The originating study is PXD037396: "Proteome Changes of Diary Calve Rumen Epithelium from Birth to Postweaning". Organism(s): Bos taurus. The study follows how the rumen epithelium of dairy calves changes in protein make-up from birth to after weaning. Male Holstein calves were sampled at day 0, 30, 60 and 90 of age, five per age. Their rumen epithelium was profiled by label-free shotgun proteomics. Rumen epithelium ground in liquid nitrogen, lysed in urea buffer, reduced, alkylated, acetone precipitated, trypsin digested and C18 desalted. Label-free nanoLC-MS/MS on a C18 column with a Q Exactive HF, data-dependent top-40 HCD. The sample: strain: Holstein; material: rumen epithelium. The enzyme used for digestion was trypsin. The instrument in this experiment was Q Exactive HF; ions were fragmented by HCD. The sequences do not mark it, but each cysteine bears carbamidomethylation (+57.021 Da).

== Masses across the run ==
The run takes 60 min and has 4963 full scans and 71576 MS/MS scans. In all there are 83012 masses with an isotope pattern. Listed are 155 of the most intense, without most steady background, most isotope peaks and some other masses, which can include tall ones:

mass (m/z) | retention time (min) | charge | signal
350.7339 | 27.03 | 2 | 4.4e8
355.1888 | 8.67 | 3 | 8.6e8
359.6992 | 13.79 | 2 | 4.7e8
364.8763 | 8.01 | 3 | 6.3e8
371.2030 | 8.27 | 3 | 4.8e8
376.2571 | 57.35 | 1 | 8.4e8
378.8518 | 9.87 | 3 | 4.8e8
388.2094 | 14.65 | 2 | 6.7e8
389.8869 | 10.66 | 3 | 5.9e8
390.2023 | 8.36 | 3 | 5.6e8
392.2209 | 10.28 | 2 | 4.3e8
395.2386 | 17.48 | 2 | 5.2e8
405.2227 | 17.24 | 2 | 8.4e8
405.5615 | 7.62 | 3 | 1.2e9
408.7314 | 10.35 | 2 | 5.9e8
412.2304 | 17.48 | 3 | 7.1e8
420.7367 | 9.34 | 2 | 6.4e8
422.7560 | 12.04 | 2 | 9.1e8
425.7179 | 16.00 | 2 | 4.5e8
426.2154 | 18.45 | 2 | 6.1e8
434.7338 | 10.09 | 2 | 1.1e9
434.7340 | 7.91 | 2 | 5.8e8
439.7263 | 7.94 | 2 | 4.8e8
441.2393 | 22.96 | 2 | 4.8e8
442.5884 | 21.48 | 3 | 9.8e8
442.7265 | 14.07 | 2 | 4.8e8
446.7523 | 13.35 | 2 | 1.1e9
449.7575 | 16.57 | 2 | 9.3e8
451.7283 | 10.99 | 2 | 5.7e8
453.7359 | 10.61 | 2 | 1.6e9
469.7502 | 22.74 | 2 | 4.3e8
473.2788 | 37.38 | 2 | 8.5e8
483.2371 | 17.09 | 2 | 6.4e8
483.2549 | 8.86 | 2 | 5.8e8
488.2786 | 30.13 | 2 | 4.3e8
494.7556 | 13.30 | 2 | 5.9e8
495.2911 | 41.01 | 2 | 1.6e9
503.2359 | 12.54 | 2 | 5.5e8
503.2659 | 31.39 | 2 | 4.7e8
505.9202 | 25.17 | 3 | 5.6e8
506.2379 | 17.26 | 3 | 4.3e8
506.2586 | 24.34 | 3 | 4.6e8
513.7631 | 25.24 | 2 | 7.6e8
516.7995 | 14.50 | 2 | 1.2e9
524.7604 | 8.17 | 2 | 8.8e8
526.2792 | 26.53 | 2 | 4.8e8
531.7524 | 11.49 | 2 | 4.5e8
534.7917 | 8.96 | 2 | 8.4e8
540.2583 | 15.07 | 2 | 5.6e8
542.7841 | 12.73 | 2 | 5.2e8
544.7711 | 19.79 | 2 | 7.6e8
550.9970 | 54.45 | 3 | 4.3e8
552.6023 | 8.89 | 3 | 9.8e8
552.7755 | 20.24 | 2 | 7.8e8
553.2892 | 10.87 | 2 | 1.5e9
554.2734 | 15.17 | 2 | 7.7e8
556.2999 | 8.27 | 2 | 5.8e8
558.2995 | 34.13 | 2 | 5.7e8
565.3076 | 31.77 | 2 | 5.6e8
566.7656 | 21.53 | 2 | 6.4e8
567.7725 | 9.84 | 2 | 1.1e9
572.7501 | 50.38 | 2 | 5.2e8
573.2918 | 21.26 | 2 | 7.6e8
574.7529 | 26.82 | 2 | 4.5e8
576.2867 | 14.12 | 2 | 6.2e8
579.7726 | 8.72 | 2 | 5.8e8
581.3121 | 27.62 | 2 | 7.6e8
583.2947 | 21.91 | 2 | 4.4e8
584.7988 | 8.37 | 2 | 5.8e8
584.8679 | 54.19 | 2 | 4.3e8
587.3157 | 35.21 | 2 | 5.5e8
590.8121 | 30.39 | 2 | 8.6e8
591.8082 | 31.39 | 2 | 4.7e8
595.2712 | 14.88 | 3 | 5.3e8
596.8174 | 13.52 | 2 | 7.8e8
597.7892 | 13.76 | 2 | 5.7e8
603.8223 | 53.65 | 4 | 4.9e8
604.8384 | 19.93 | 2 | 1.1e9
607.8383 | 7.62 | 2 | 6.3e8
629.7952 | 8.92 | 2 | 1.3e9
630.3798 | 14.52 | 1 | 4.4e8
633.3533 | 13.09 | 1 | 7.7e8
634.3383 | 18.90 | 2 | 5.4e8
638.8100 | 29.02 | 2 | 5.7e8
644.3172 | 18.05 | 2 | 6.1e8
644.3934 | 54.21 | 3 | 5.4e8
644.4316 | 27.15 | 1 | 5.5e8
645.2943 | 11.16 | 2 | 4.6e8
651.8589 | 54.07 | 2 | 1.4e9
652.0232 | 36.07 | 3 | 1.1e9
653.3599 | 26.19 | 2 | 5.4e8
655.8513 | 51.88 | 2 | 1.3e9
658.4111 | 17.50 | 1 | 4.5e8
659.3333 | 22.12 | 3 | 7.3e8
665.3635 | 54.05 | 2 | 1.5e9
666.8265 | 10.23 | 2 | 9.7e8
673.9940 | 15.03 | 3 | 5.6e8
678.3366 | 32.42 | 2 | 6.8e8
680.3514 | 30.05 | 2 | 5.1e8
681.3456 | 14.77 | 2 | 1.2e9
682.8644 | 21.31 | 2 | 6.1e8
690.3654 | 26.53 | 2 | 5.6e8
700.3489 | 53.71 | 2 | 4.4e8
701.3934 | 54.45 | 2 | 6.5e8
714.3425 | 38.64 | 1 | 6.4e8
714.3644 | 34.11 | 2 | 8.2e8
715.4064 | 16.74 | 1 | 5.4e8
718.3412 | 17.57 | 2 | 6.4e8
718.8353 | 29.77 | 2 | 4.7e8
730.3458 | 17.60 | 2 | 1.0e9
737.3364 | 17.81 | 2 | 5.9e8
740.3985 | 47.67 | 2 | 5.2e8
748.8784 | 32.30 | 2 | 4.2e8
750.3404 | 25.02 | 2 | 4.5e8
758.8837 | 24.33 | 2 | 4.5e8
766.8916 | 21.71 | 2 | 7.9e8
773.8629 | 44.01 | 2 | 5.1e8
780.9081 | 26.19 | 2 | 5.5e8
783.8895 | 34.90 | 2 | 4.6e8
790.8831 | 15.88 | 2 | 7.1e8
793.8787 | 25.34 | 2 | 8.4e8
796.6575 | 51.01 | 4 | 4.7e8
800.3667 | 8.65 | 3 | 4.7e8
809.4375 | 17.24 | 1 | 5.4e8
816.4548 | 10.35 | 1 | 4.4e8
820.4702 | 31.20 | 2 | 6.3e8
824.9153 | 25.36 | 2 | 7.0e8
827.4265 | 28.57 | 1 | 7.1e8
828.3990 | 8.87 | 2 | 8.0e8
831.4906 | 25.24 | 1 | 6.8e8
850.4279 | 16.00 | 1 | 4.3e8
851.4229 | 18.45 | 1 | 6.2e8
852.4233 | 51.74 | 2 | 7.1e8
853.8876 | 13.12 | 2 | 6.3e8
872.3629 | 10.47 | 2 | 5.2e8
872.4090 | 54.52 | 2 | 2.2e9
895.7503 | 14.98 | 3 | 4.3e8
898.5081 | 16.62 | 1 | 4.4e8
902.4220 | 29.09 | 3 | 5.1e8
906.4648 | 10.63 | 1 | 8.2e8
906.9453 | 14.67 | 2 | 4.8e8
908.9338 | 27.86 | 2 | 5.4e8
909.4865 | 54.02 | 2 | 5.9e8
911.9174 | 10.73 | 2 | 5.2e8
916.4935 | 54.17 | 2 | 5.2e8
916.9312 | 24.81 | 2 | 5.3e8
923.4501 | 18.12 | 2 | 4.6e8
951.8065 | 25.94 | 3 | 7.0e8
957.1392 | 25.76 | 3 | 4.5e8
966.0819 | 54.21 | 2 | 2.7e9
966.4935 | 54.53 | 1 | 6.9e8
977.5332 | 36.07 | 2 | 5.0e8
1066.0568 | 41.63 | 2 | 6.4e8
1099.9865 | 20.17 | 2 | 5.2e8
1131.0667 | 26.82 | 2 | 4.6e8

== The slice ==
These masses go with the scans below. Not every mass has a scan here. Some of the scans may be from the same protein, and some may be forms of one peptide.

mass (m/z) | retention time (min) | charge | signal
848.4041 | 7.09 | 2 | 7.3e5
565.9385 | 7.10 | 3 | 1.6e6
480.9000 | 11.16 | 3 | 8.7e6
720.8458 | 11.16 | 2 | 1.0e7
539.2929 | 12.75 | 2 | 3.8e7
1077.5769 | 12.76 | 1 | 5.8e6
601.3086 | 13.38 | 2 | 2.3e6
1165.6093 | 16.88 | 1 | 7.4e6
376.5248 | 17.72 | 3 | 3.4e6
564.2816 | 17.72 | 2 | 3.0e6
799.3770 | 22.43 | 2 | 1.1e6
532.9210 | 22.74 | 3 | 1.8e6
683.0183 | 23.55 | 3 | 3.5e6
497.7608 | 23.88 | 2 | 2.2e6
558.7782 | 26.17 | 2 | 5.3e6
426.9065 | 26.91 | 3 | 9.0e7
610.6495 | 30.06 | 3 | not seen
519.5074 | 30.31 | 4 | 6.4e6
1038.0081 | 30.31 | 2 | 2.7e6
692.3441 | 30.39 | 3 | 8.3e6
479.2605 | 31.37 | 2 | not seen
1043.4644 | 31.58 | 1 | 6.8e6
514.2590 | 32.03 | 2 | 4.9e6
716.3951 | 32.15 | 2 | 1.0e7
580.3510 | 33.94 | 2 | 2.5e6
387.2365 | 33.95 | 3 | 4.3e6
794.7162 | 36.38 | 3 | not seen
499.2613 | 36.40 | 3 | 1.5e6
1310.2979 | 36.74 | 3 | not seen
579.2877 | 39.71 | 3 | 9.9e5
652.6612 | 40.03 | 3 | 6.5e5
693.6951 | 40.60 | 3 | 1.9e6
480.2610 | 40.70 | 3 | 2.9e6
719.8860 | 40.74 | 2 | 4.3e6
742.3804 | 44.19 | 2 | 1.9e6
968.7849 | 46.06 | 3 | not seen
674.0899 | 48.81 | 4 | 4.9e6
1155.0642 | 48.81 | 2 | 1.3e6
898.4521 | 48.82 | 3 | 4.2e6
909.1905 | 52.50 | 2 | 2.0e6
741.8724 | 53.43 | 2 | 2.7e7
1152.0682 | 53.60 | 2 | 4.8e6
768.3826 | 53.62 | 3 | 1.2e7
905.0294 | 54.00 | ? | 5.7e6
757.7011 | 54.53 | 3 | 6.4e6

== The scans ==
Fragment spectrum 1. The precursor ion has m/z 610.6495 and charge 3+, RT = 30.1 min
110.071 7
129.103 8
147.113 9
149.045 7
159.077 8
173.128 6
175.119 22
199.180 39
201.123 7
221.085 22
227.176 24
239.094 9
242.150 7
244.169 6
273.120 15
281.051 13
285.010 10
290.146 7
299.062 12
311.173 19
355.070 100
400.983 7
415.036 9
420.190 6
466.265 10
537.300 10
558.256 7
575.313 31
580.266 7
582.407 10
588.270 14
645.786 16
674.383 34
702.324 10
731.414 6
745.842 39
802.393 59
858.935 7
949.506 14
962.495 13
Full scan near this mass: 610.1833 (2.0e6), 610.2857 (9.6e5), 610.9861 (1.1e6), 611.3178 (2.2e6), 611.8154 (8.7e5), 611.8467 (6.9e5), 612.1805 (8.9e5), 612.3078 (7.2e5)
Matched peaks:
175.12  y1
199.18  a2
227.18  b2
273.12  y2-NH3
290.15  y2
645.79  y12(2+)
702.32  y13(2+)
745.84  y14(2+)
802.39  y15(2+)
858.94  y16(2+)
Proposed peptide: ILISLATGNREEGGEDR
Match probability: 0.90
Could also be: n/a
Probably co-isolated: TGNFQVTELGR/2 at m/z 611.31, with b2 159.08, b4 420.19, y5 575.31, y6 674.38, y8 949.51

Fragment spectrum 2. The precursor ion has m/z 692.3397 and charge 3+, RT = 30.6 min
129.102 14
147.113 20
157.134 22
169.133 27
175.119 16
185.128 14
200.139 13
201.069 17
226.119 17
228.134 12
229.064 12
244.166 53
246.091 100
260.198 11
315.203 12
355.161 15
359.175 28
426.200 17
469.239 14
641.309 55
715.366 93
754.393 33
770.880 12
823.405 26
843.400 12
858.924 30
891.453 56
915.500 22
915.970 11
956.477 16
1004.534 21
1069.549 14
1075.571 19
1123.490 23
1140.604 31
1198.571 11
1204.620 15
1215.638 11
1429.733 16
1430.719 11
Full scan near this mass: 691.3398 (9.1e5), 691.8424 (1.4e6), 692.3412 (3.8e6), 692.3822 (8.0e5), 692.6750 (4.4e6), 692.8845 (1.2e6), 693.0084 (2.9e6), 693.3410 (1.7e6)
Matched peaks:
157.13  int. LA-CO
175.12  y1
185.13  int. LA
200.14  int. NL-CO
226.12  int. PQ
228.13  int. NL
229.06  b2-NH3
246.09  b2
355.16  int. EPQ
359.18  b3
426.20  int. PQEA
641.31  y6
715.37  y13(2+)
754.39  y7
770.88  y14-H2O(2+)
823.41  y15(2+)
858.92  y16(2+)
891.45  y8
1004.53  y9
1075.57  y10
1204.62  y11
1429.73  y13
Proposed peptide: MNLASEPQEALHIGSAHNR
Match probability: 0.99
Could also be: n/a

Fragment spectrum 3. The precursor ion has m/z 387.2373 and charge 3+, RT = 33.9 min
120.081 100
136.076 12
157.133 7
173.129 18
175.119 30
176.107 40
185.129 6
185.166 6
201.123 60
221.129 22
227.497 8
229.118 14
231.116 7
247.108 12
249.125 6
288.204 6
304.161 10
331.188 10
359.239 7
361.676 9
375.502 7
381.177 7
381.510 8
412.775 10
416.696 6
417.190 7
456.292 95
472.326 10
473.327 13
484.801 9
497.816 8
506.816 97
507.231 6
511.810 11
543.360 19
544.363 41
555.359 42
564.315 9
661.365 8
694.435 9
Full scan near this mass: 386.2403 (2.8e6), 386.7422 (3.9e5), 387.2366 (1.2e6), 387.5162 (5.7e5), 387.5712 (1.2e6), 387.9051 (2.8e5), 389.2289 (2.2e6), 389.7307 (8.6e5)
Matched peaks:
120.08  Imm-F
173.13  int. SL-CO
175.12  y1
201.12  int. SL
221.13  a2
231.12  b2-H2O
249.13  b2
412.78  y7(2+)
456.29  y8(2+)
497.82  y9-H2O(2+)
506.82  y9(2+)
555.36  y5
694.44  y6-NH3
Proposed peptide: FTSLRPLLGR
Match probability: 0.99
Could also be: n/a

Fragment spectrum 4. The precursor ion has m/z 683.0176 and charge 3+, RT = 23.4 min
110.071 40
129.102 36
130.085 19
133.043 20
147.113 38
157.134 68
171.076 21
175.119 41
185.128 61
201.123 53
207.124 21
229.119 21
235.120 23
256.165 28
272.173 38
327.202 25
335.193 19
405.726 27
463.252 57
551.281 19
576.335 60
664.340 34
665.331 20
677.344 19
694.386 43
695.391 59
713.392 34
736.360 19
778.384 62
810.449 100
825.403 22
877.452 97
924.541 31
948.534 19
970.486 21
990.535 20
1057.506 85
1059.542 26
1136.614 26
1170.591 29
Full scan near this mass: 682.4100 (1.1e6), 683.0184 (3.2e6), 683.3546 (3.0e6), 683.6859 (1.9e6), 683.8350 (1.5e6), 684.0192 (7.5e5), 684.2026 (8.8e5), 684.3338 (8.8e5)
Matched peaks:
110.07  Imm-H
129.10  y1-H2O
130.09  y1-NH3
133.04  Imm-C(cam)
147.11  y1
157.13  a2
185.13  b2
201.12  int. IS
207.12  int. PH-CO
235.12  int. PH
327.20  int. LVN
335.19  y3
405.73  y8(2+)
463.25  y5
576.34  y6
664.34  b6
677.34  p-NH3(3+)
695.39  y7-H2O
713.39  y7
736.36  b13(2+)
778.38  b7
810.45  y8
825.40  y15(2+)
877.45  b8
970.49  y9
990.54  b9
1057.51  y10
1170.59  y11
Proposed peptide: ALVNHENVISCPHLGASTK
Match probability: 0.99
Could also be: n/a

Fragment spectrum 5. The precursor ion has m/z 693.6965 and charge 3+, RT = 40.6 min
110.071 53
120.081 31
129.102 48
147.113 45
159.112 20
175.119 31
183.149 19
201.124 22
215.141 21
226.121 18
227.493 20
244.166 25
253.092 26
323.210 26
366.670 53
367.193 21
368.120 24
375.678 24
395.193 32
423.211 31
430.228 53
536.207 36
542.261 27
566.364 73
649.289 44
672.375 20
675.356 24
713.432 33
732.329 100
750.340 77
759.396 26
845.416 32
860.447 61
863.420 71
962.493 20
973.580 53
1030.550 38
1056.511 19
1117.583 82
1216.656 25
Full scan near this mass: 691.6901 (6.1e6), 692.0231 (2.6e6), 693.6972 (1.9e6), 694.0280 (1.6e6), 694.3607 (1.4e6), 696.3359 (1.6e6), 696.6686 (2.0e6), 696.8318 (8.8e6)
Matched peaks:
110.07  Imm-H
129.10  y1-H2O
147.11  y1
253.09  b2
366.67  b7-H2O(2+)
368.12  b3
375.68  b7(2+)
423.21  b8-H2O(2+)
430.23  y4
536.21  b5
649.29  b6
672.38  y6
732.33  b7-H2O
750.34  b7
759.40  y7
845.42  b8-H2O
860.45  y8
863.42  b8
962.49  b9
1030.55  y10
1117.58  y11
1216.66  y12
Proposed peptide: HDDPALTLVSGLTSNKPADK
Match probability: 0.99
Could also be: n/a

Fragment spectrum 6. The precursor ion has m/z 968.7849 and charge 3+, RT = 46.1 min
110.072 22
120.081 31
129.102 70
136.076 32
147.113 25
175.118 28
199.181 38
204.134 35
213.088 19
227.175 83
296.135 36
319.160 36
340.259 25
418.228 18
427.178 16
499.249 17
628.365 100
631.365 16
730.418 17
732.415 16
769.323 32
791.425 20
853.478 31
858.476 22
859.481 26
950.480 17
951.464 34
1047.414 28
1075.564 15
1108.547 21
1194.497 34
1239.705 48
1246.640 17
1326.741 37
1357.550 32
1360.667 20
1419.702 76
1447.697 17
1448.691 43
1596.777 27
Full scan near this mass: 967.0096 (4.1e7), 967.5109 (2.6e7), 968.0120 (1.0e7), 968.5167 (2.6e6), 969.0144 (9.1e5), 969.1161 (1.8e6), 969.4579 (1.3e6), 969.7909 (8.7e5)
Matched peaks:
110.07  Imm-H
120.08  Imm-F
129.10  y1-H2O
136.08  Imm-Y
147.11  y1
204.13  y2
213.09  int. PD
296.14  b3
319.16  y3
418.23  y4
427.18  b4
628.37  y6
769.32  b7
791.43  y7
1047.41  b9
1108.55  y10
1194.50  b10
1357.55  b11
1419.70  y13
Proposed peptide: GTHMENVYDFYKPDVTSEYPLVDGK
Match probability: 0.99
Could also be: n/a

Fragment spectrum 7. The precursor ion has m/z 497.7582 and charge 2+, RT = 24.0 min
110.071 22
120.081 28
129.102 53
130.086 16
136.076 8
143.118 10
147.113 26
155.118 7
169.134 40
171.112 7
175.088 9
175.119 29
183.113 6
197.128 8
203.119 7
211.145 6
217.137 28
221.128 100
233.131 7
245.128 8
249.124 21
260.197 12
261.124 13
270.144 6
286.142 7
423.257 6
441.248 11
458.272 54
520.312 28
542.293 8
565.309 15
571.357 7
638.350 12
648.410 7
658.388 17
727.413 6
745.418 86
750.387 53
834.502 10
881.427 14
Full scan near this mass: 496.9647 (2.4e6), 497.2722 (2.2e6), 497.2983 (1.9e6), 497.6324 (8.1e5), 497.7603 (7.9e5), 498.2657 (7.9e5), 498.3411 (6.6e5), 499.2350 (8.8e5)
Matched peaks:
120.08  Imm-F
175.12  y1
542.29  b6
638.35  y5
Proposed peptide: EGGIGKFMR
Match probability: 0.70
Could also be: LTCSICLK 0.15
Different peptides fit this precursor.
Probably co-isolated: TFSSIPVSR/2 at m/z 497.27, with b2 249.12, y4 458.27, y5 571.36, y6 658.39, y7 745.42

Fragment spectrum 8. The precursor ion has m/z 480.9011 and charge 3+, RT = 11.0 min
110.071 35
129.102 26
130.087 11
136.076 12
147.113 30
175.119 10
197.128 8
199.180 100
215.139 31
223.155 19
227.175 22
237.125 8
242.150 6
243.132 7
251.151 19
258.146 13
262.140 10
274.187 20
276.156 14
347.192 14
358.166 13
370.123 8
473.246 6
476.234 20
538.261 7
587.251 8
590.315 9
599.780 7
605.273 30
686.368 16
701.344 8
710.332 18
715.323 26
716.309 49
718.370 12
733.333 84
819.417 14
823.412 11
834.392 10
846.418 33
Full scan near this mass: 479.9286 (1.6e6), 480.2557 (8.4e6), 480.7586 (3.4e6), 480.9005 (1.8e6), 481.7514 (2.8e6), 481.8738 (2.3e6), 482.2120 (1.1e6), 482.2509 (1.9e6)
Matched peaks:
129.10  y1-H2O
130.09  y1-NH3
136.08  Imm-Y
147.11  y1
215.14  a2
243.13  b2
262.14  y2
358.17  b3
476.23  y4
599.78  y10(2+)
701.34  y6-NH3
718.37  y6
819.42  y7
Proposed peptide: LEDTYTNKDVDK
Match probability: 0.99
Could also be: n/a

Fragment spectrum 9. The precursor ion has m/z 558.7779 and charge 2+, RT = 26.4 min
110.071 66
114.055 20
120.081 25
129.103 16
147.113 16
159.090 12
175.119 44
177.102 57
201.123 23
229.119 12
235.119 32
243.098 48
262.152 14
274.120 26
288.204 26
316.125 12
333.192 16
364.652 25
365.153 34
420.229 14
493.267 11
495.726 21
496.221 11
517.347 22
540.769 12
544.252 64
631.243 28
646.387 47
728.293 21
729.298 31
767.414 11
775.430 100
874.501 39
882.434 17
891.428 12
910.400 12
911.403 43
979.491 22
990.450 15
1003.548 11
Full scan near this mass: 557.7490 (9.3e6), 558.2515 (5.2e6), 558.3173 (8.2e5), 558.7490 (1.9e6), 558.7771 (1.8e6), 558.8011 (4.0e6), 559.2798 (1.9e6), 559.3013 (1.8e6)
Matched peaks:
120.08  Imm-F
129.10  y1-H2O
147.11  y1
517.35  y4
Proposed peptide: ASM[Oxidation]FM[Oxidation]TIRK
Match probability: 0.25
Could also be: n/a

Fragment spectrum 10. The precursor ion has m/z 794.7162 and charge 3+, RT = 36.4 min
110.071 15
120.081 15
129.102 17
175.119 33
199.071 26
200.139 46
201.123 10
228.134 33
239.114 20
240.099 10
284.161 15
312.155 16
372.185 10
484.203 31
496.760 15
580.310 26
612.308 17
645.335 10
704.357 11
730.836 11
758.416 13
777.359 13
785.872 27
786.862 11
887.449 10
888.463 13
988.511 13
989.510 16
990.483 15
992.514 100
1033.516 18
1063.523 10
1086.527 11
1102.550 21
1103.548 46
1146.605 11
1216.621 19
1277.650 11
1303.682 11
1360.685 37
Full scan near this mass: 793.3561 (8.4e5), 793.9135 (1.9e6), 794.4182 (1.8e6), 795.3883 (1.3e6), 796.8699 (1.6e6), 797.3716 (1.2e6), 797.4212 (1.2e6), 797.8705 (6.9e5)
Matched peaks:
110.07  Imm-H
120.08  Imm-F
175.12  y1
239.11  b2-H2O
240.10  b2-NH3
704.36  y6
1033.52  y9
1146.61  y10
Proposed peptide: QQFSGIDEHGHLTIDTELEGR
Match probability: 0.90
Could also be: n/a

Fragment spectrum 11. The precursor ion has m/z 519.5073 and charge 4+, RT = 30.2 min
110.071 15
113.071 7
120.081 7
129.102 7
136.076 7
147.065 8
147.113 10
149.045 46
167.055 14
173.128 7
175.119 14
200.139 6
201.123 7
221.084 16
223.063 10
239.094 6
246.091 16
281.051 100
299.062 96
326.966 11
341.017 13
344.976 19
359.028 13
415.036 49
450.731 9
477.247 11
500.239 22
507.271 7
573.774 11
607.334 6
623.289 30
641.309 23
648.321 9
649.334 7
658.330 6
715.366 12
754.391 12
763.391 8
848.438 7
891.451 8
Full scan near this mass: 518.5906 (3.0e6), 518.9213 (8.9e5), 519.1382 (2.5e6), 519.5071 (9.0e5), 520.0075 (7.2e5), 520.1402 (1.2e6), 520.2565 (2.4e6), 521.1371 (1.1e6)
Same neutral mass as scan 2, in a different charge state and at about the same time. Shared peaks include scan 2's b2, y1, y6, y7, y8 and y13(2+).
Matched peaks:
110.07  Imm-H
175.12  y1
246.09  b2
477.25  y13(3+)
641.31  y6
658.33  y12-NH3(2+)
715.37  y13(2+)
754.39  y7
891.45  y8
Proposed peptide: MNLASEPQEALHIGSAHNR
Match probability: 0.90
Could also be: n/a

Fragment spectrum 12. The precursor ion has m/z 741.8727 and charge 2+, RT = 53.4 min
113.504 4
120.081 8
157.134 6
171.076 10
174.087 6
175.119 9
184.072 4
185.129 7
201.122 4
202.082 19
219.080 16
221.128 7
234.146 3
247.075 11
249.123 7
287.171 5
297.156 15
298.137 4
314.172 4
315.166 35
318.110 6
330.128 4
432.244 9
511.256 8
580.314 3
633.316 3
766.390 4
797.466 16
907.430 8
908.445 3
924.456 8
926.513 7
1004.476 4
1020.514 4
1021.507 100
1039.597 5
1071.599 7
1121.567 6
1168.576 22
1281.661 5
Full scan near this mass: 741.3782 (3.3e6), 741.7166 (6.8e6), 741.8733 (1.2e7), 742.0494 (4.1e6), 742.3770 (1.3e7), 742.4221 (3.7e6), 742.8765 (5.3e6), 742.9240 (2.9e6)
Matched peaks:
120.08  Imm-F
174.09  a2
175.12  y1
184.07  b2-H2O
201.12  int. SL
202.08  b2
287.17  a3
297.16  b3-H2O
298.14  b3-NH3
315.17  b3
511.26  y8(2+)
580.31  y4
766.39  y5
907.43  y7-NH3
924.46  y7
1004.48  y8-NH3
1021.51  y8
1168.58  y9
1281.66  y10
Proposed peptide: NSLFPGTWYLER
Match probability: 0.99
Could also be: n/a

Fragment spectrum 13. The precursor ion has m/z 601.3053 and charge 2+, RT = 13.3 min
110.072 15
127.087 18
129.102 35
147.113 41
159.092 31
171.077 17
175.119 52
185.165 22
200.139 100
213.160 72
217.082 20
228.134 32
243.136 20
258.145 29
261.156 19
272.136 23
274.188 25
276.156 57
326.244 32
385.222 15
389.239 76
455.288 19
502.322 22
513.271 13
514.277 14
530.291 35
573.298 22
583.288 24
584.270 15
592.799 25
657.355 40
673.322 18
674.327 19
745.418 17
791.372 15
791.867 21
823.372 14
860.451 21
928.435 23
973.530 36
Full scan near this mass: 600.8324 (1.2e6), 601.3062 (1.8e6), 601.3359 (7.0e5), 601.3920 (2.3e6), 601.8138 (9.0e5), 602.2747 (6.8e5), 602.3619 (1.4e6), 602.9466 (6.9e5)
Matched peaks:
175.12  y1
272.14  b2
274.19  y2
385.22  y3-H2O
592.80  p-NH3(2+)
928.44  b8
Proposed peptide: RDEAVVEEVR
Match probability: 0.90
Could also be: n/a

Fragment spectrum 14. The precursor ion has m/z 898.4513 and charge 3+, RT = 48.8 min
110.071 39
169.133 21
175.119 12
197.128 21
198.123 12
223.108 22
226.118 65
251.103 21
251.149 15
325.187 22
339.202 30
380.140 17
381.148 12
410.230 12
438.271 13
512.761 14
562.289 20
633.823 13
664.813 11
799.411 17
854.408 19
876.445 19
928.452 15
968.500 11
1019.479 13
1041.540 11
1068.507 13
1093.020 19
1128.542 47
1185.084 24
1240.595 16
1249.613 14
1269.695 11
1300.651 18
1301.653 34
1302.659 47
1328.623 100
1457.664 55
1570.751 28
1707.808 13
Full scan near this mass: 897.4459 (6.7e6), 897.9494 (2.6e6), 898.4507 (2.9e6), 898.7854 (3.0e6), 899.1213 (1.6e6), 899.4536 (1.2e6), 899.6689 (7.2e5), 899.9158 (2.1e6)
Matched peaks:
110.07  Imm-H
169.13  a2
175.12  y1
197.13  b2
198.12  int. PQ-CO
223.11  int. YS-CO
226.12  int. PQ
251.10  int. YS
251.15  int. HI
325.19  b3
339.20  int. PQI
438.27  b4
664.81  y10(2+)
854.41  y13(2+)
1019.48  y17(2+)
1068.51  y8
1093.02  y18(2+)
1128.54  y19(2+)
1185.08  y20(2+)
1240.60  y21-NH3(2+)
1328.62  y10
1457.66  y11
1570.75  y12
1707.81  y13
Proposed peptide: VPQIAFGSSVHIEPYTELYHYSR
Match probability: 0.99
Could also be: n/a

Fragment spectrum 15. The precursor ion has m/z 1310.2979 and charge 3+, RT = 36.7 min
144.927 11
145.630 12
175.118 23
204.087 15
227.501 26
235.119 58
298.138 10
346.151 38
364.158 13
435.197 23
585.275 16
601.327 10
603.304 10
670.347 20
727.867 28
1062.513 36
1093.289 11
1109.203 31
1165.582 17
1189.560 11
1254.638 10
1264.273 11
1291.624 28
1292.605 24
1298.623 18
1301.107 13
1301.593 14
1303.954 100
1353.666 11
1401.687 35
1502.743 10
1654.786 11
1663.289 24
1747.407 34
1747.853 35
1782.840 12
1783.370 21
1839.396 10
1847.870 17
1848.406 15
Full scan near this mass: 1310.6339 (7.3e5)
Matched peaks:
175.12  y1
235.12  b2
298.14  int. PEA
346.15  b3-H2O
364.16  b3
435.20  b4
585.28  b6-H2O
601.33  y5
670.35  y11(2+)
727.87  y12(2+)
1062.51  y19(2+)
1165.58  y10-H2O
1264.27  y36(3+)
1303.95  p-H2O(3+)
1401.69  y26(2+)
1654.79  y31-NH3(2+)
1663.29  y31(2+)
1782.84  y34(2+)
Proposed peptide: HPEAPAPPEAEPPGALQDGAQGLQDDRPQVEEPESLR with an M+1 precursor
Match probability: 0.90
Could also be: n/a

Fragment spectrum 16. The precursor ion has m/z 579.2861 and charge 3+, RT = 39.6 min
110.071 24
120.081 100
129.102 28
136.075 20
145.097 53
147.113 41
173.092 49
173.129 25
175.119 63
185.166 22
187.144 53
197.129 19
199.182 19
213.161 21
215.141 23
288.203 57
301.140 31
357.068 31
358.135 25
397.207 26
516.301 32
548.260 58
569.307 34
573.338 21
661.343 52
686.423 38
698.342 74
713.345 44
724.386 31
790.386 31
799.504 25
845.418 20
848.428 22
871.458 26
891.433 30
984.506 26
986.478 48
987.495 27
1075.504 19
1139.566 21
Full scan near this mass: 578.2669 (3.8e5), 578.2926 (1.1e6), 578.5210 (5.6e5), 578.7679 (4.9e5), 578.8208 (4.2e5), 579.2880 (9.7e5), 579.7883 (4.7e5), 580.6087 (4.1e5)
Matched peaks:
120.08  b2-NH3(2+)
175.12  y1
548.26  y4
569.31  b5
661.34  y5
698.34  b6
790.39  y6
845.42  b7
891.43  y7
1075.50  b9
Proposed peptide: RVSPEEFTEIMNQR
Match probability: 0.99
Could also be: n/a

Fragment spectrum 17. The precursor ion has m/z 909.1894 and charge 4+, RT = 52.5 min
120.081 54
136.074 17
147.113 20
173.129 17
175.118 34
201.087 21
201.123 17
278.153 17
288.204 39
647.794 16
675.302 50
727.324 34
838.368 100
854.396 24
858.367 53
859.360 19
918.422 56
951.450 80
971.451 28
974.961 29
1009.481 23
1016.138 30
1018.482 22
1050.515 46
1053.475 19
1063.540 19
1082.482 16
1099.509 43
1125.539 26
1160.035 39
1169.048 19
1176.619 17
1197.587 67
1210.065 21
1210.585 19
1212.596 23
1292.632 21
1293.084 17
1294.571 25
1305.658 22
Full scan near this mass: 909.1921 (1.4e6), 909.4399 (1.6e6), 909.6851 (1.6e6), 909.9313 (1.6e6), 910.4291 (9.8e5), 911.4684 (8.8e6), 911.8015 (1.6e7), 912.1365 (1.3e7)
Matched peaks:
120.08  Imm-F
136.07  Imm-Y
173.13  int. LS-CO
175.12  y1
201.12  int. LS
647.79  b11(2+)
675.30  y5
838.37  y6
854.40  b15(2+)
918.42  b16(2+)
951.45  y7
974.96  b17(2+)
1009.48  b18-H2O(2+)
1018.48  b18(2+)
1050.52  y8
1125.54  b20(2+)
1160.04  b21-H2O(2+)
1169.05  b21(2+)
1197.59  y9
1210.07  b22-NH3(2+)
1294.57  b11
Proposed peptide: ECLHDDSRPALPSTQQLSVDSVFVLYNQEER with an M+1 precursor
Match probability: 0.90
Could also be: n/a

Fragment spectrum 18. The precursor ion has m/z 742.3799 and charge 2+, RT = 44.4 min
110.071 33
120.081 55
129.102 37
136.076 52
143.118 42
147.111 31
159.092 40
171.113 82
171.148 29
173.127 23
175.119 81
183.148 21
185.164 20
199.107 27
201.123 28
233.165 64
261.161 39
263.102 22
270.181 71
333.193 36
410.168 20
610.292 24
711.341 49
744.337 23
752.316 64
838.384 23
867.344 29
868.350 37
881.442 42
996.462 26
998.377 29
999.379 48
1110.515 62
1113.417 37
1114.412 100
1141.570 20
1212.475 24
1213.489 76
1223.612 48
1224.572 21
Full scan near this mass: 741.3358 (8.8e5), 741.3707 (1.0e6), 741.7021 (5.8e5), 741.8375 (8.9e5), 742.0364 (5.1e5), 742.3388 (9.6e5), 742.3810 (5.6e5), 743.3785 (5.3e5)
Matched peaks:
120.08  Imm-F
136.08  Imm-Y
175.12  y1
233.17  a2
261.16  b2
610.29  y6
711.34  y7
881.44  y9
996.46  y10
1110.52  y11
1223.61  y12
Proposed peptide: FLLNDGLTAGYGSR
Match probability: 0.99
Could also be: n/a
Probably co-isolated: GLVVDMDGFDEER/2 at m/z 741.33, with b2 171.11, b3 270.18, y6 752.32, y7 867.34, y9 1113.42, y10 1212.48

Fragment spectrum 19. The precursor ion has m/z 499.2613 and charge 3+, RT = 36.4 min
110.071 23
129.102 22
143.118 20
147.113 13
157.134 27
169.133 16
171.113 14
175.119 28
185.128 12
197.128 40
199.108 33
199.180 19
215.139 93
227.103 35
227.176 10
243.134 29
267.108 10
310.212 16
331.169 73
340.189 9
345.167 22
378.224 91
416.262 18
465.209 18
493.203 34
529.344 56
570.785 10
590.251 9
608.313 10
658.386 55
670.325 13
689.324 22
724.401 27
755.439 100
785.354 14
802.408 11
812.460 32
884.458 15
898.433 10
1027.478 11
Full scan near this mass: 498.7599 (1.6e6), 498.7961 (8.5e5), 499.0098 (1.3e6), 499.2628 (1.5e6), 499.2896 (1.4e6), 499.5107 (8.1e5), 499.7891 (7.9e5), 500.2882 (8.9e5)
Matched peaks:
110.07  Imm-H
175.12  y1
215.14  a2
243.13  b2
570.79  y9(2+)
670.33  y5
785.35  y6
898.43  y7
1027.48  y8
Proposed peptide: LELLELDHEQTR
Match probability: 0.99
Could also be: n/a
Probably co-isolated: ALGPEQLLR/2 at m/z 498.80, with b2 185.13, y4 529.34, y5 658.39, y6 755.44, y7 812.46

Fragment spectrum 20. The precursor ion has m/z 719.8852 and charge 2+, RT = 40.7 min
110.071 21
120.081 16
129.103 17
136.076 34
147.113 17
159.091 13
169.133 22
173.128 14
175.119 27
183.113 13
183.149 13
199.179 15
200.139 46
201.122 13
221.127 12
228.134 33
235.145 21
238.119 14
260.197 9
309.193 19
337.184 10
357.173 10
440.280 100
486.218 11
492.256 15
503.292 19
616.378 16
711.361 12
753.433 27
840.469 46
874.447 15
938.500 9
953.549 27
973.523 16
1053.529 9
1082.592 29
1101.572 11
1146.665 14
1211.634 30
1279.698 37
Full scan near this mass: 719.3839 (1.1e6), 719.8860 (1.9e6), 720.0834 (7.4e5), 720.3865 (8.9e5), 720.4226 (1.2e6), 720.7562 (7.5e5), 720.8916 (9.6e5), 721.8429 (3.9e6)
Matched peaks:
110.07  Imm-H
173.13  int. LS-CO
175.12  y1
183.11  int. LS-H2O
200.14  a2
201.12  int. LS
228.13  b2
357.17  b3
486.22  b4
503.29  y5
616.38  y6
753.43  y7
840.47  y8
953.55  y9
1082.59  y10
1211.63  y11
Proposed peptide: NLEELSHLTGGLR
Match probability: 0.99
Could also be: n/a

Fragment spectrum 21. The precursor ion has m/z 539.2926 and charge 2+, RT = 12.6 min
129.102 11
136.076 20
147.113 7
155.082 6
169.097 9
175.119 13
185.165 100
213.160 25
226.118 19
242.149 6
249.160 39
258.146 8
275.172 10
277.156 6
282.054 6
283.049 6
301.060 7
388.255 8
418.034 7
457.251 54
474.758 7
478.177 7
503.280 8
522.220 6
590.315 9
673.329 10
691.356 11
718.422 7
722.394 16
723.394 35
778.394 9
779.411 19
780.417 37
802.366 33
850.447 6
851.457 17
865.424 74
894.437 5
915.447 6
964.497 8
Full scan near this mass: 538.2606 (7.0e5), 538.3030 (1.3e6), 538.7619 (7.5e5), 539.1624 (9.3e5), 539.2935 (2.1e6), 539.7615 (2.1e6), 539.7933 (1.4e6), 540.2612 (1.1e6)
Matched peaks:
129.10  y1-H2O
147.11  y1
185.17  a2
213.16  b2
258.15  y2-NH3
275.17  y2
388.26  y3
503.28  y4
590.32  y5
691.36  y6
778.39  y7
865.42  y8
964.50  y9
Proposed peptide: LVSSTSDLQK
Match probability: 0.99
Could also be: n/a
Probably co-isolated: YIETDPANR/2 at m/z 539.76, with y1 175.12, b2 277.16, y4 457.25, y6 673.33, y7 802.37, y8 915.45

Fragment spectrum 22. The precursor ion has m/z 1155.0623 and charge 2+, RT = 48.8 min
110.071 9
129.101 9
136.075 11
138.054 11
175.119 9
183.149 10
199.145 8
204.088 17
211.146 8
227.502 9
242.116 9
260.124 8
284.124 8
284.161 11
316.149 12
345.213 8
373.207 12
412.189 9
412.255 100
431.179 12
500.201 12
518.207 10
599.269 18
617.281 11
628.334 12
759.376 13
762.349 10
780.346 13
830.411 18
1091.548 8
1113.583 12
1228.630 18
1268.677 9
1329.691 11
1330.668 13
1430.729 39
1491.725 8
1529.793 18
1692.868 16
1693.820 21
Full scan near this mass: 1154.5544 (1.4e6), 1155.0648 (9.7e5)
Matched peaks:
129.10  y1-H2O
136.08  Imm-Y
316.15  b3
412.26  y4
431.18  b4
500.20  b5-H2O
518.21  b5
599.27  b6-H2O
617.28  b6
628.33  y6
759.38  y7
780.35  b7
830.41  y8
1228.63  y12
1329.69  y13
1430.73  y14
1529.79  y15
1692.87  y16
Proposed peptide: SDIDSVYVTTN[Deamidated]GIIAMSEPPAK
Match probability: 0.98
Could also be: n/a

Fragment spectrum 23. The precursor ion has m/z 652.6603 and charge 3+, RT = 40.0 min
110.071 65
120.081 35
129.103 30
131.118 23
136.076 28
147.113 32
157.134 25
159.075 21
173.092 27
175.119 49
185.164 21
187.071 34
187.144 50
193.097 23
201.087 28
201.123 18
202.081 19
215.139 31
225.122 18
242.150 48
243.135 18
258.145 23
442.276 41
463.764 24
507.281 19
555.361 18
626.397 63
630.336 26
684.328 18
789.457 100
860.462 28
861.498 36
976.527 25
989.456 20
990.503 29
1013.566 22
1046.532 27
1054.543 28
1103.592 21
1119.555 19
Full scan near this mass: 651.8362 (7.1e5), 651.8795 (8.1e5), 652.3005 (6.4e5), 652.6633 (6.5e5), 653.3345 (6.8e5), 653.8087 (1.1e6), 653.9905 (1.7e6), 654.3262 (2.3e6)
Matched peaks:
110.07  Imm-H
129.10  y1-H2O
147.11  y1
225.12  b2-NH3
242.15  b2
258.15  y2-H2O
684.33  y6
989.46  b9
1054.54  y10
Proposed peptide: LQATLDMQ[Deamidated]SGIIHAAEEK
Match probability: 0.45
Could also be: LQATLDMQSGIIHAAEEK with an M+1 precursor 0.10

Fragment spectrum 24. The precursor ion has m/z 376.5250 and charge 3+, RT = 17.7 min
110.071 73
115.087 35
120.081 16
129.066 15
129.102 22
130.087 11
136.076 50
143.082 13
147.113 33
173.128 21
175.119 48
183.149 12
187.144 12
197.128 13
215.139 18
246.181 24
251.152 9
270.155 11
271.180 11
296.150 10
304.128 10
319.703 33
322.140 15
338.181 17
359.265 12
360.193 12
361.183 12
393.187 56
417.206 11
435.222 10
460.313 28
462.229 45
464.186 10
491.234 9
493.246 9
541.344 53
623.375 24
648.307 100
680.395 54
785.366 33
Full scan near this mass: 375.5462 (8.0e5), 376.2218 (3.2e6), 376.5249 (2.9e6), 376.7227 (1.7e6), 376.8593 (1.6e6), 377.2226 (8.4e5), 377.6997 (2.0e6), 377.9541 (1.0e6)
Matched peaks:
110.07  Imm-H
115.09  a2
143.08  b2
175.12  y1
251.15  int. LH
338.18  int. SLH
361.18  y3
393.19  y6(2+)
462.23  y4
493.25  y8(2+)
648.31  y5
785.37  y6
Proposed peptide: AASLHWTGER
Match probability: 0.99
Could also be: n/a
Probably co-isolated: AGYTLVK/2 at m/z 376.22, with b2 129.07, y1 147.11, y2 246.18, y3 359.27, y4 460.31, y5 623.38, y6 680.40

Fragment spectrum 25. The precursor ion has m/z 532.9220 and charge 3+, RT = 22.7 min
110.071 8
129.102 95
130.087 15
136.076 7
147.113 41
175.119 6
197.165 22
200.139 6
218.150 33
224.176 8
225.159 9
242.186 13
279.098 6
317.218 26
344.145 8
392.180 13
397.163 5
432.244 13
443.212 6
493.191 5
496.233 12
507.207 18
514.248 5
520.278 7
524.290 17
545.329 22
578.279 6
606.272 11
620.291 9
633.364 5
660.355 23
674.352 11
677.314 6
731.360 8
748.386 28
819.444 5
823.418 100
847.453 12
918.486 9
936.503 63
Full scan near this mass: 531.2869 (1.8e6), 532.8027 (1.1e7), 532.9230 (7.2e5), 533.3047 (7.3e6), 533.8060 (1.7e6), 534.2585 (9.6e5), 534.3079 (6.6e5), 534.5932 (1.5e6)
Matched peaks:
110.07  Imm-H
129.10  y1-H2O
130.09  y1-NH3
147.11  y1
397.16  b4
496.23  b5
674.35  y6
Proposed peptide: AGHMVPSDQPDMALK
Match probability: 0.90
Could also be: n/a
Probably co-isolated: KLYDIDVAK/2 at m/z 532.80, with y2 218.15, b2 242.19, y3 317.22, y4 432.24, b4 520.28, y5 545.33, b5 633.36, y6 660.36, b6 748.39, y7 823.42, b7 847.45, y8 936.50

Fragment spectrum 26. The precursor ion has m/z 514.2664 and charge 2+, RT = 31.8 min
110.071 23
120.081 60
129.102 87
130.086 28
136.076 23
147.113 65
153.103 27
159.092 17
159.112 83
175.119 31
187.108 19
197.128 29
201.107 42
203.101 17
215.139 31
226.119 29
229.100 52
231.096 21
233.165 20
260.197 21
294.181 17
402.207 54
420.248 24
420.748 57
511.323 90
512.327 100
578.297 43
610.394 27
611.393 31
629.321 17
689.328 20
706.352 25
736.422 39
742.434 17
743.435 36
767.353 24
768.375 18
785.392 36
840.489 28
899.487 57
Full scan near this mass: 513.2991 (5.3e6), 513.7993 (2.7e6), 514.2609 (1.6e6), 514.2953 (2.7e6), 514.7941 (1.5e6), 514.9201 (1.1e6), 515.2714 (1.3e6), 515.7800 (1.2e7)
Matched peaks:
129.10  y1-H2O
130.09  y1-NH3
147.11  y1
197.13  a2
294.18  a3
402.21  y8(2+)
578.30  y6
689.33  y7-NH3
706.35  y7
785.39  y8-H2O
Proposed peptide: [Gln->pyro-Glu]-QIPQAAASMK
Match probability: 0.90
Could also be: n/a

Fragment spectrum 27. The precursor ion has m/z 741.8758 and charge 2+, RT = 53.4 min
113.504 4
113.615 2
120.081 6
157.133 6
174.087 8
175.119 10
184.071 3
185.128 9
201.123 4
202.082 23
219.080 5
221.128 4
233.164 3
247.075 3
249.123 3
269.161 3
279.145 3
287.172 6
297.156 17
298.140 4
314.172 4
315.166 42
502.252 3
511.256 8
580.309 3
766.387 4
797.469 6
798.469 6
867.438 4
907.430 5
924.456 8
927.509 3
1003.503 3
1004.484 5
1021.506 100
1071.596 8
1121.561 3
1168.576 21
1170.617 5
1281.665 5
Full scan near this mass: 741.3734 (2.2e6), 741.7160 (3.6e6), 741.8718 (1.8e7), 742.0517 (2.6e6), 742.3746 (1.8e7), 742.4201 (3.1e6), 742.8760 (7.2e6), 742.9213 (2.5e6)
The same precursor as scan 12 and at about the same time. The peaks in common include scan 12's y1, y4, y5, y7, y8, y8(2+), y9 and y10.
Matched peaks:
120.08  Imm-F
174.09  a2
175.12  y1
184.07  b2-H2O
201.12  int. SL
202.08  b2
287.17  a3
297.16  b3-H2O
298.14  b3-NH3
315.17  b3
502.25  y8-H2O(2+)
511.26  y8(2+)
580.31  y4
766.39  y5
867.44  y6
907.43  y7-NH3
924.46  y7
1003.50  y8-H2O
1004.48  y8-NH3
1021.51  y8
1168.58  y9
1281.67  y10
Proposed peptide: NSLFPGTWYLER
Match probability: 0.99
Could also be: n/a

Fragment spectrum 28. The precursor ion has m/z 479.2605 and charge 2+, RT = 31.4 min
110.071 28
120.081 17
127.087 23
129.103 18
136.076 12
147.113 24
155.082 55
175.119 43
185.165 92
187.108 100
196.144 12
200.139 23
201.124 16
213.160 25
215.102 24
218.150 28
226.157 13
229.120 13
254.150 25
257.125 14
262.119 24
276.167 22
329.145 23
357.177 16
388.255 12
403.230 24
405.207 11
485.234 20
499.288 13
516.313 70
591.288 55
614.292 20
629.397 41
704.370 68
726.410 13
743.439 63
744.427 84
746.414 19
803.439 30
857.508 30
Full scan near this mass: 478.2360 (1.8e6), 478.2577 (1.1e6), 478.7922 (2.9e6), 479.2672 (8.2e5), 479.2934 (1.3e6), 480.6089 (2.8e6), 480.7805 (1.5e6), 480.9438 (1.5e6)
Matched peaks:
127.09  a2
155.08  b2
175.12  y1
226.16  a3
254.15  b3
276.17  y2
405.21  y3
591.29  y4
704.37  y5
803.44  y6
Proposed peptide: GPVLWETR
Match probability: 0.99
Could also be: n/a

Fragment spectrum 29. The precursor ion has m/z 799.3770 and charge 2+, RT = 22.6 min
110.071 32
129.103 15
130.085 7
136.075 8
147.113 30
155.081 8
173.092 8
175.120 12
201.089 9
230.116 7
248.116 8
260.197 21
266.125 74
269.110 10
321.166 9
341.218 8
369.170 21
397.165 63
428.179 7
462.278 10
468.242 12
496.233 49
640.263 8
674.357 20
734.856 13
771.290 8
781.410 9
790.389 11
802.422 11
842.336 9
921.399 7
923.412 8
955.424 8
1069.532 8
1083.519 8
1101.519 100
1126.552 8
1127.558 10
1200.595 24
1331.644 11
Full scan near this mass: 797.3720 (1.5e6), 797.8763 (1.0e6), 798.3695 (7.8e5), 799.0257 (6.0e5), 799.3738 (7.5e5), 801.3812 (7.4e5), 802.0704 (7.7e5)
Matched peaks:
110.07  Imm-H
129.10  y1-H2O
130.09  y1-NH3
147.11  y1
248.12  b3-H2O
260.20  y2
266.13  b3
369.17  a4
397.17  b4
428.18  int. PSDQ
462.28  y4
468.24  a5
496.23  b5
640.26  int. PSDQPD
674.36  y6
734.86  y13(2+)
802.42  y7
923.41  b9
1083.52  y10-H2O
1101.52  y10
1200.60  y11
1331.64  y12
Proposed peptide: AGHMVPSDQPDMALK with an M+1 precursor
Match probability: 0.99
Could also be: n/a

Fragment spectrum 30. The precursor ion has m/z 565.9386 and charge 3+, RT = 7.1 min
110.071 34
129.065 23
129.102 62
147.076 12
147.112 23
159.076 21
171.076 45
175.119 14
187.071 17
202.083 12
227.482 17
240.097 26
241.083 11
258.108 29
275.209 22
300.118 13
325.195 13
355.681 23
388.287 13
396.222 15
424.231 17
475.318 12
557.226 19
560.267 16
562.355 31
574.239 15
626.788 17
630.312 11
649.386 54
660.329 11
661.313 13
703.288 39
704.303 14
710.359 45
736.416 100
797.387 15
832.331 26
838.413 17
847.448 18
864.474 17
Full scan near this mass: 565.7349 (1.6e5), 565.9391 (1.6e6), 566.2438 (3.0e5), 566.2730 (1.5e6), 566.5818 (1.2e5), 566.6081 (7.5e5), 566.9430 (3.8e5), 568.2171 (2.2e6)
Matched peaks:
129.10  y1-H2O
147.11  y1
171.08  b3-NH3(2+)
202.08  a2
240.10  int. EQ-H2O
258.11  int. EQ
275.21  y2
325.20  y6(2+)
388.29  y3
424.23  y8-NH3(2+)
475.32  y4
557.23  b5-NH3
560.27  p-NH3(3+)
562.36  y5
574.24  b5
649.39  y6
661.31  y12-NH3(2+)
703.29  b6
736.42  y7
832.33  b7
847.45  y8-NH3
864.47  y8
Proposed peptide: NDKSEEEQSSSSLKK
Match probability: 0.99
Could also be: n/a

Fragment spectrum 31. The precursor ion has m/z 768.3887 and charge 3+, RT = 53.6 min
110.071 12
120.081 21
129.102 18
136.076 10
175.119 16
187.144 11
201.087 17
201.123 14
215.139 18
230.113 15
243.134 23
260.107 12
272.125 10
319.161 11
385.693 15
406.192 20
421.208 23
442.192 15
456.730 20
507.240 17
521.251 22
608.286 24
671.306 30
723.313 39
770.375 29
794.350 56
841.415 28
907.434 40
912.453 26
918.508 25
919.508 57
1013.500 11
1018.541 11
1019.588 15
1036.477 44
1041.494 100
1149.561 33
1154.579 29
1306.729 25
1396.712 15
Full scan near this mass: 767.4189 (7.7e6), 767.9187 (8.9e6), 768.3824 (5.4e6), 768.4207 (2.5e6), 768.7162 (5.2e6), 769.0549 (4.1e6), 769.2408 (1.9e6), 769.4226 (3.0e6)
Matched peaks:
129.10  y1-H2O
201.09  int. AE
215.14  int. EI-CO
243.13  int. EI
272.13  int. AAE
319.16  y3
385.69  b7(2+)
406.19  y4
421.21  b8(2+)
456.73  b9(2+)
507.24  y5
521.25  b10(2+)
608.29  y6
671.31  b6
723.31  y7
770.38  b7
794.35  y8
841.42  b8
907.43  y9
912.45  b9
1013.50  a10
1036.48  y10
1041.49  b10
1149.56  y11
1154.58  b11
1396.71  b13
Proposed peptide: AREDAQVAAEILEIADTTSGDK
Match probability: 0.99
Could also be: n/a

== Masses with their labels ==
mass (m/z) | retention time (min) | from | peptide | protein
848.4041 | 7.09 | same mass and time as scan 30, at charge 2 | NDKSEEEQSSSSLKK | HNRNPC
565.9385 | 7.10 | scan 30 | NDKSEEEQSSSSLKK | HNRNPC
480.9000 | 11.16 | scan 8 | LEDTYTNKDVDK | HMGCS2
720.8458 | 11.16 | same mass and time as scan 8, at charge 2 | LEDTYTNKDVDK | HMGCS2
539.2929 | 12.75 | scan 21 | LVSSTSDLQK | HMGCS2
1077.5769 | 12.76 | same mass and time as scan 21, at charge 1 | LVSSTSDLQK | HMGCS2
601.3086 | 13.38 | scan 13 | RDEAVVEEVR | FBLIM1
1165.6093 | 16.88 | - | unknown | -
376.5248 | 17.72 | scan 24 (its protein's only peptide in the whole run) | AASLHWTGER | SDHD (rests on one peptide)
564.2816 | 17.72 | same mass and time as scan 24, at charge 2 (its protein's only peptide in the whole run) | AASLHWTGER | SDHD (rests on one peptide)
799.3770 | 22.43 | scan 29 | AGHMVPSDQPDMALK with an M+1 precursor | SCPEP1
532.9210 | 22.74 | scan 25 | AGHMVPSDQPDMALK | SCPEP1
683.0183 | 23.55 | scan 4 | ALVNHENVISCPHLGASTK | PHGDH
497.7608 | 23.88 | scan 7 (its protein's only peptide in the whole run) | EGGIGKFMR (uncertain) | CHST11, if the peptide is right (rests on one peptide)
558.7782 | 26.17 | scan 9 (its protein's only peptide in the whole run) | ASM[Oxidation]FM[Oxidation]TIRK (only a guess) | PRDM11, if the peptide is right (rests on one peptide)
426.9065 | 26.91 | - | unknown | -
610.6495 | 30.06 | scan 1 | ILISLATGNREEGGEDR | ANXA6
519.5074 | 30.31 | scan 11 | MNLASEPQEALHIGSAHNR | PDLIM1
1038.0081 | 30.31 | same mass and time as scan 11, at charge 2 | MNLASEPQEALHIGSAHNR | PDLIM1
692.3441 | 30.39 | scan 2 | MNLASEPQEALHIGSAHNR | PDLIM1
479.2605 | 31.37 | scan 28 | GPVLWETR | NRM
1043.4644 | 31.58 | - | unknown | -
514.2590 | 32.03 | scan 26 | [Gln->pyro-Glu]-QIPQAAASMK | PHGDH
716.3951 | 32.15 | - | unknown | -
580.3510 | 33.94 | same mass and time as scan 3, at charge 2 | FTSLRPLLGR | NRM
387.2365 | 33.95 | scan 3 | FTSLRPLLGR | NRM
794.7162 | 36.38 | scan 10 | QQFSGIDEHGHLTIDTELEGR | NID1
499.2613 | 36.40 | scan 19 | LELLELDHEQTR | BICD2
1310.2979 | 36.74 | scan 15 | HPEAPAPPEAEPPGALQDGAQGLQDDRPQVEEPESLR with an M+1 precursor | PDXDC1
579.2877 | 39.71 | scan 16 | RVSPEEFTEIMNQR | HMGCS2
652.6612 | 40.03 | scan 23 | LQATLDMQ[Deamidated]SGIIHAAEEK (only a guess) | PSMD11, if the peptide is right
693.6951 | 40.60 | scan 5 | HDDPALTLVSGLTSNKPADK | PDXDC1
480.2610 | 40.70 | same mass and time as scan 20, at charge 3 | NLEELSHLTGGLR | CLCA2
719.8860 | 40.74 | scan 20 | NLEELSHLTGGLR | CLCA2
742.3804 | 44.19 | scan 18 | FLLNDGLTAGYGSR | CLCA2
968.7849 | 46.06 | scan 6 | GTHMENVYDFYKPDVTSEYPLVDGK | HMGCS2
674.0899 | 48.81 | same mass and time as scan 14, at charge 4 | VPQIAFGSSVHIEPYTELYHYSR | NID1
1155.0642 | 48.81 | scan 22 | SDIDSVYVTTN[Deamidated]GIIAMSEPPAK | NID1
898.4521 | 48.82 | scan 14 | VPQIAFGSSVHIEPYTELYHYSR | NID1
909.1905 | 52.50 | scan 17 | ECLHDDSRPALPSTQQLSVDSVFVLYNQEER with an M+1 precursor | NID1
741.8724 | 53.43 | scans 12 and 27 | NSLFPGTWYLER | HMGCS2
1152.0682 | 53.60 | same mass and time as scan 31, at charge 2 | AREDAQVAAEILEIADTTSGDK | ANXA6
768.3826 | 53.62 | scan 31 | AREDAQVAAEILEIADTTSGDK | ANXA6
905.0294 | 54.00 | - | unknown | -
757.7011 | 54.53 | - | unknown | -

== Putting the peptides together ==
- Scans 1 and 31: 2 peptides of Annexin A6 (ANXA6, P79134). These scans cover residues 500-516 and 519-540 of its 673 residues.
- Scans 3 and 28: 2 peptides of Nurim (NRM, Q32LM8). These scans cover residues 28-37 and 122-129 of its 262 residues.
- Scans 4 and 26: 2 peptides of D-3-phosphoglycerate dehydrogenase (PHGDH, Q5EAD2). These scans cover residues 120-129 and 271-289 of its 533 residues.
- Scans 5 and 15: 2 peptides of Pyridoxal-dependent decarboxylase domain-containing protein 1 (PDXDC1, A7MBC2). These scans cover residues 317-336 and 751-787 of its 787 residues.
- Scans 6, 8, 12, 16, 21 and 27: 5 peptides of Hydroxymethylglutaryl-CoA synthase, mitochondrial (HMGCS2, Q2KIE6). These scans cover residues 232-256, 343-354, 438-447, 454-467 and 483-494 of its 508 residues.
- Scans 10, 14, 17 and 22: 4 peptides of Nidogen-1 (NID1, A6QNS6). These scans cover residues 69-90, 532-575 and 614-644 of its 1241 residues.
- Scans 18 and 20: 2 peptides of Calcium-activated chloride channel regulator 2 (CLCA2, A0A3Q1LZW2). These scans cover residues 224-237 and 531-543 of its 1022 residues.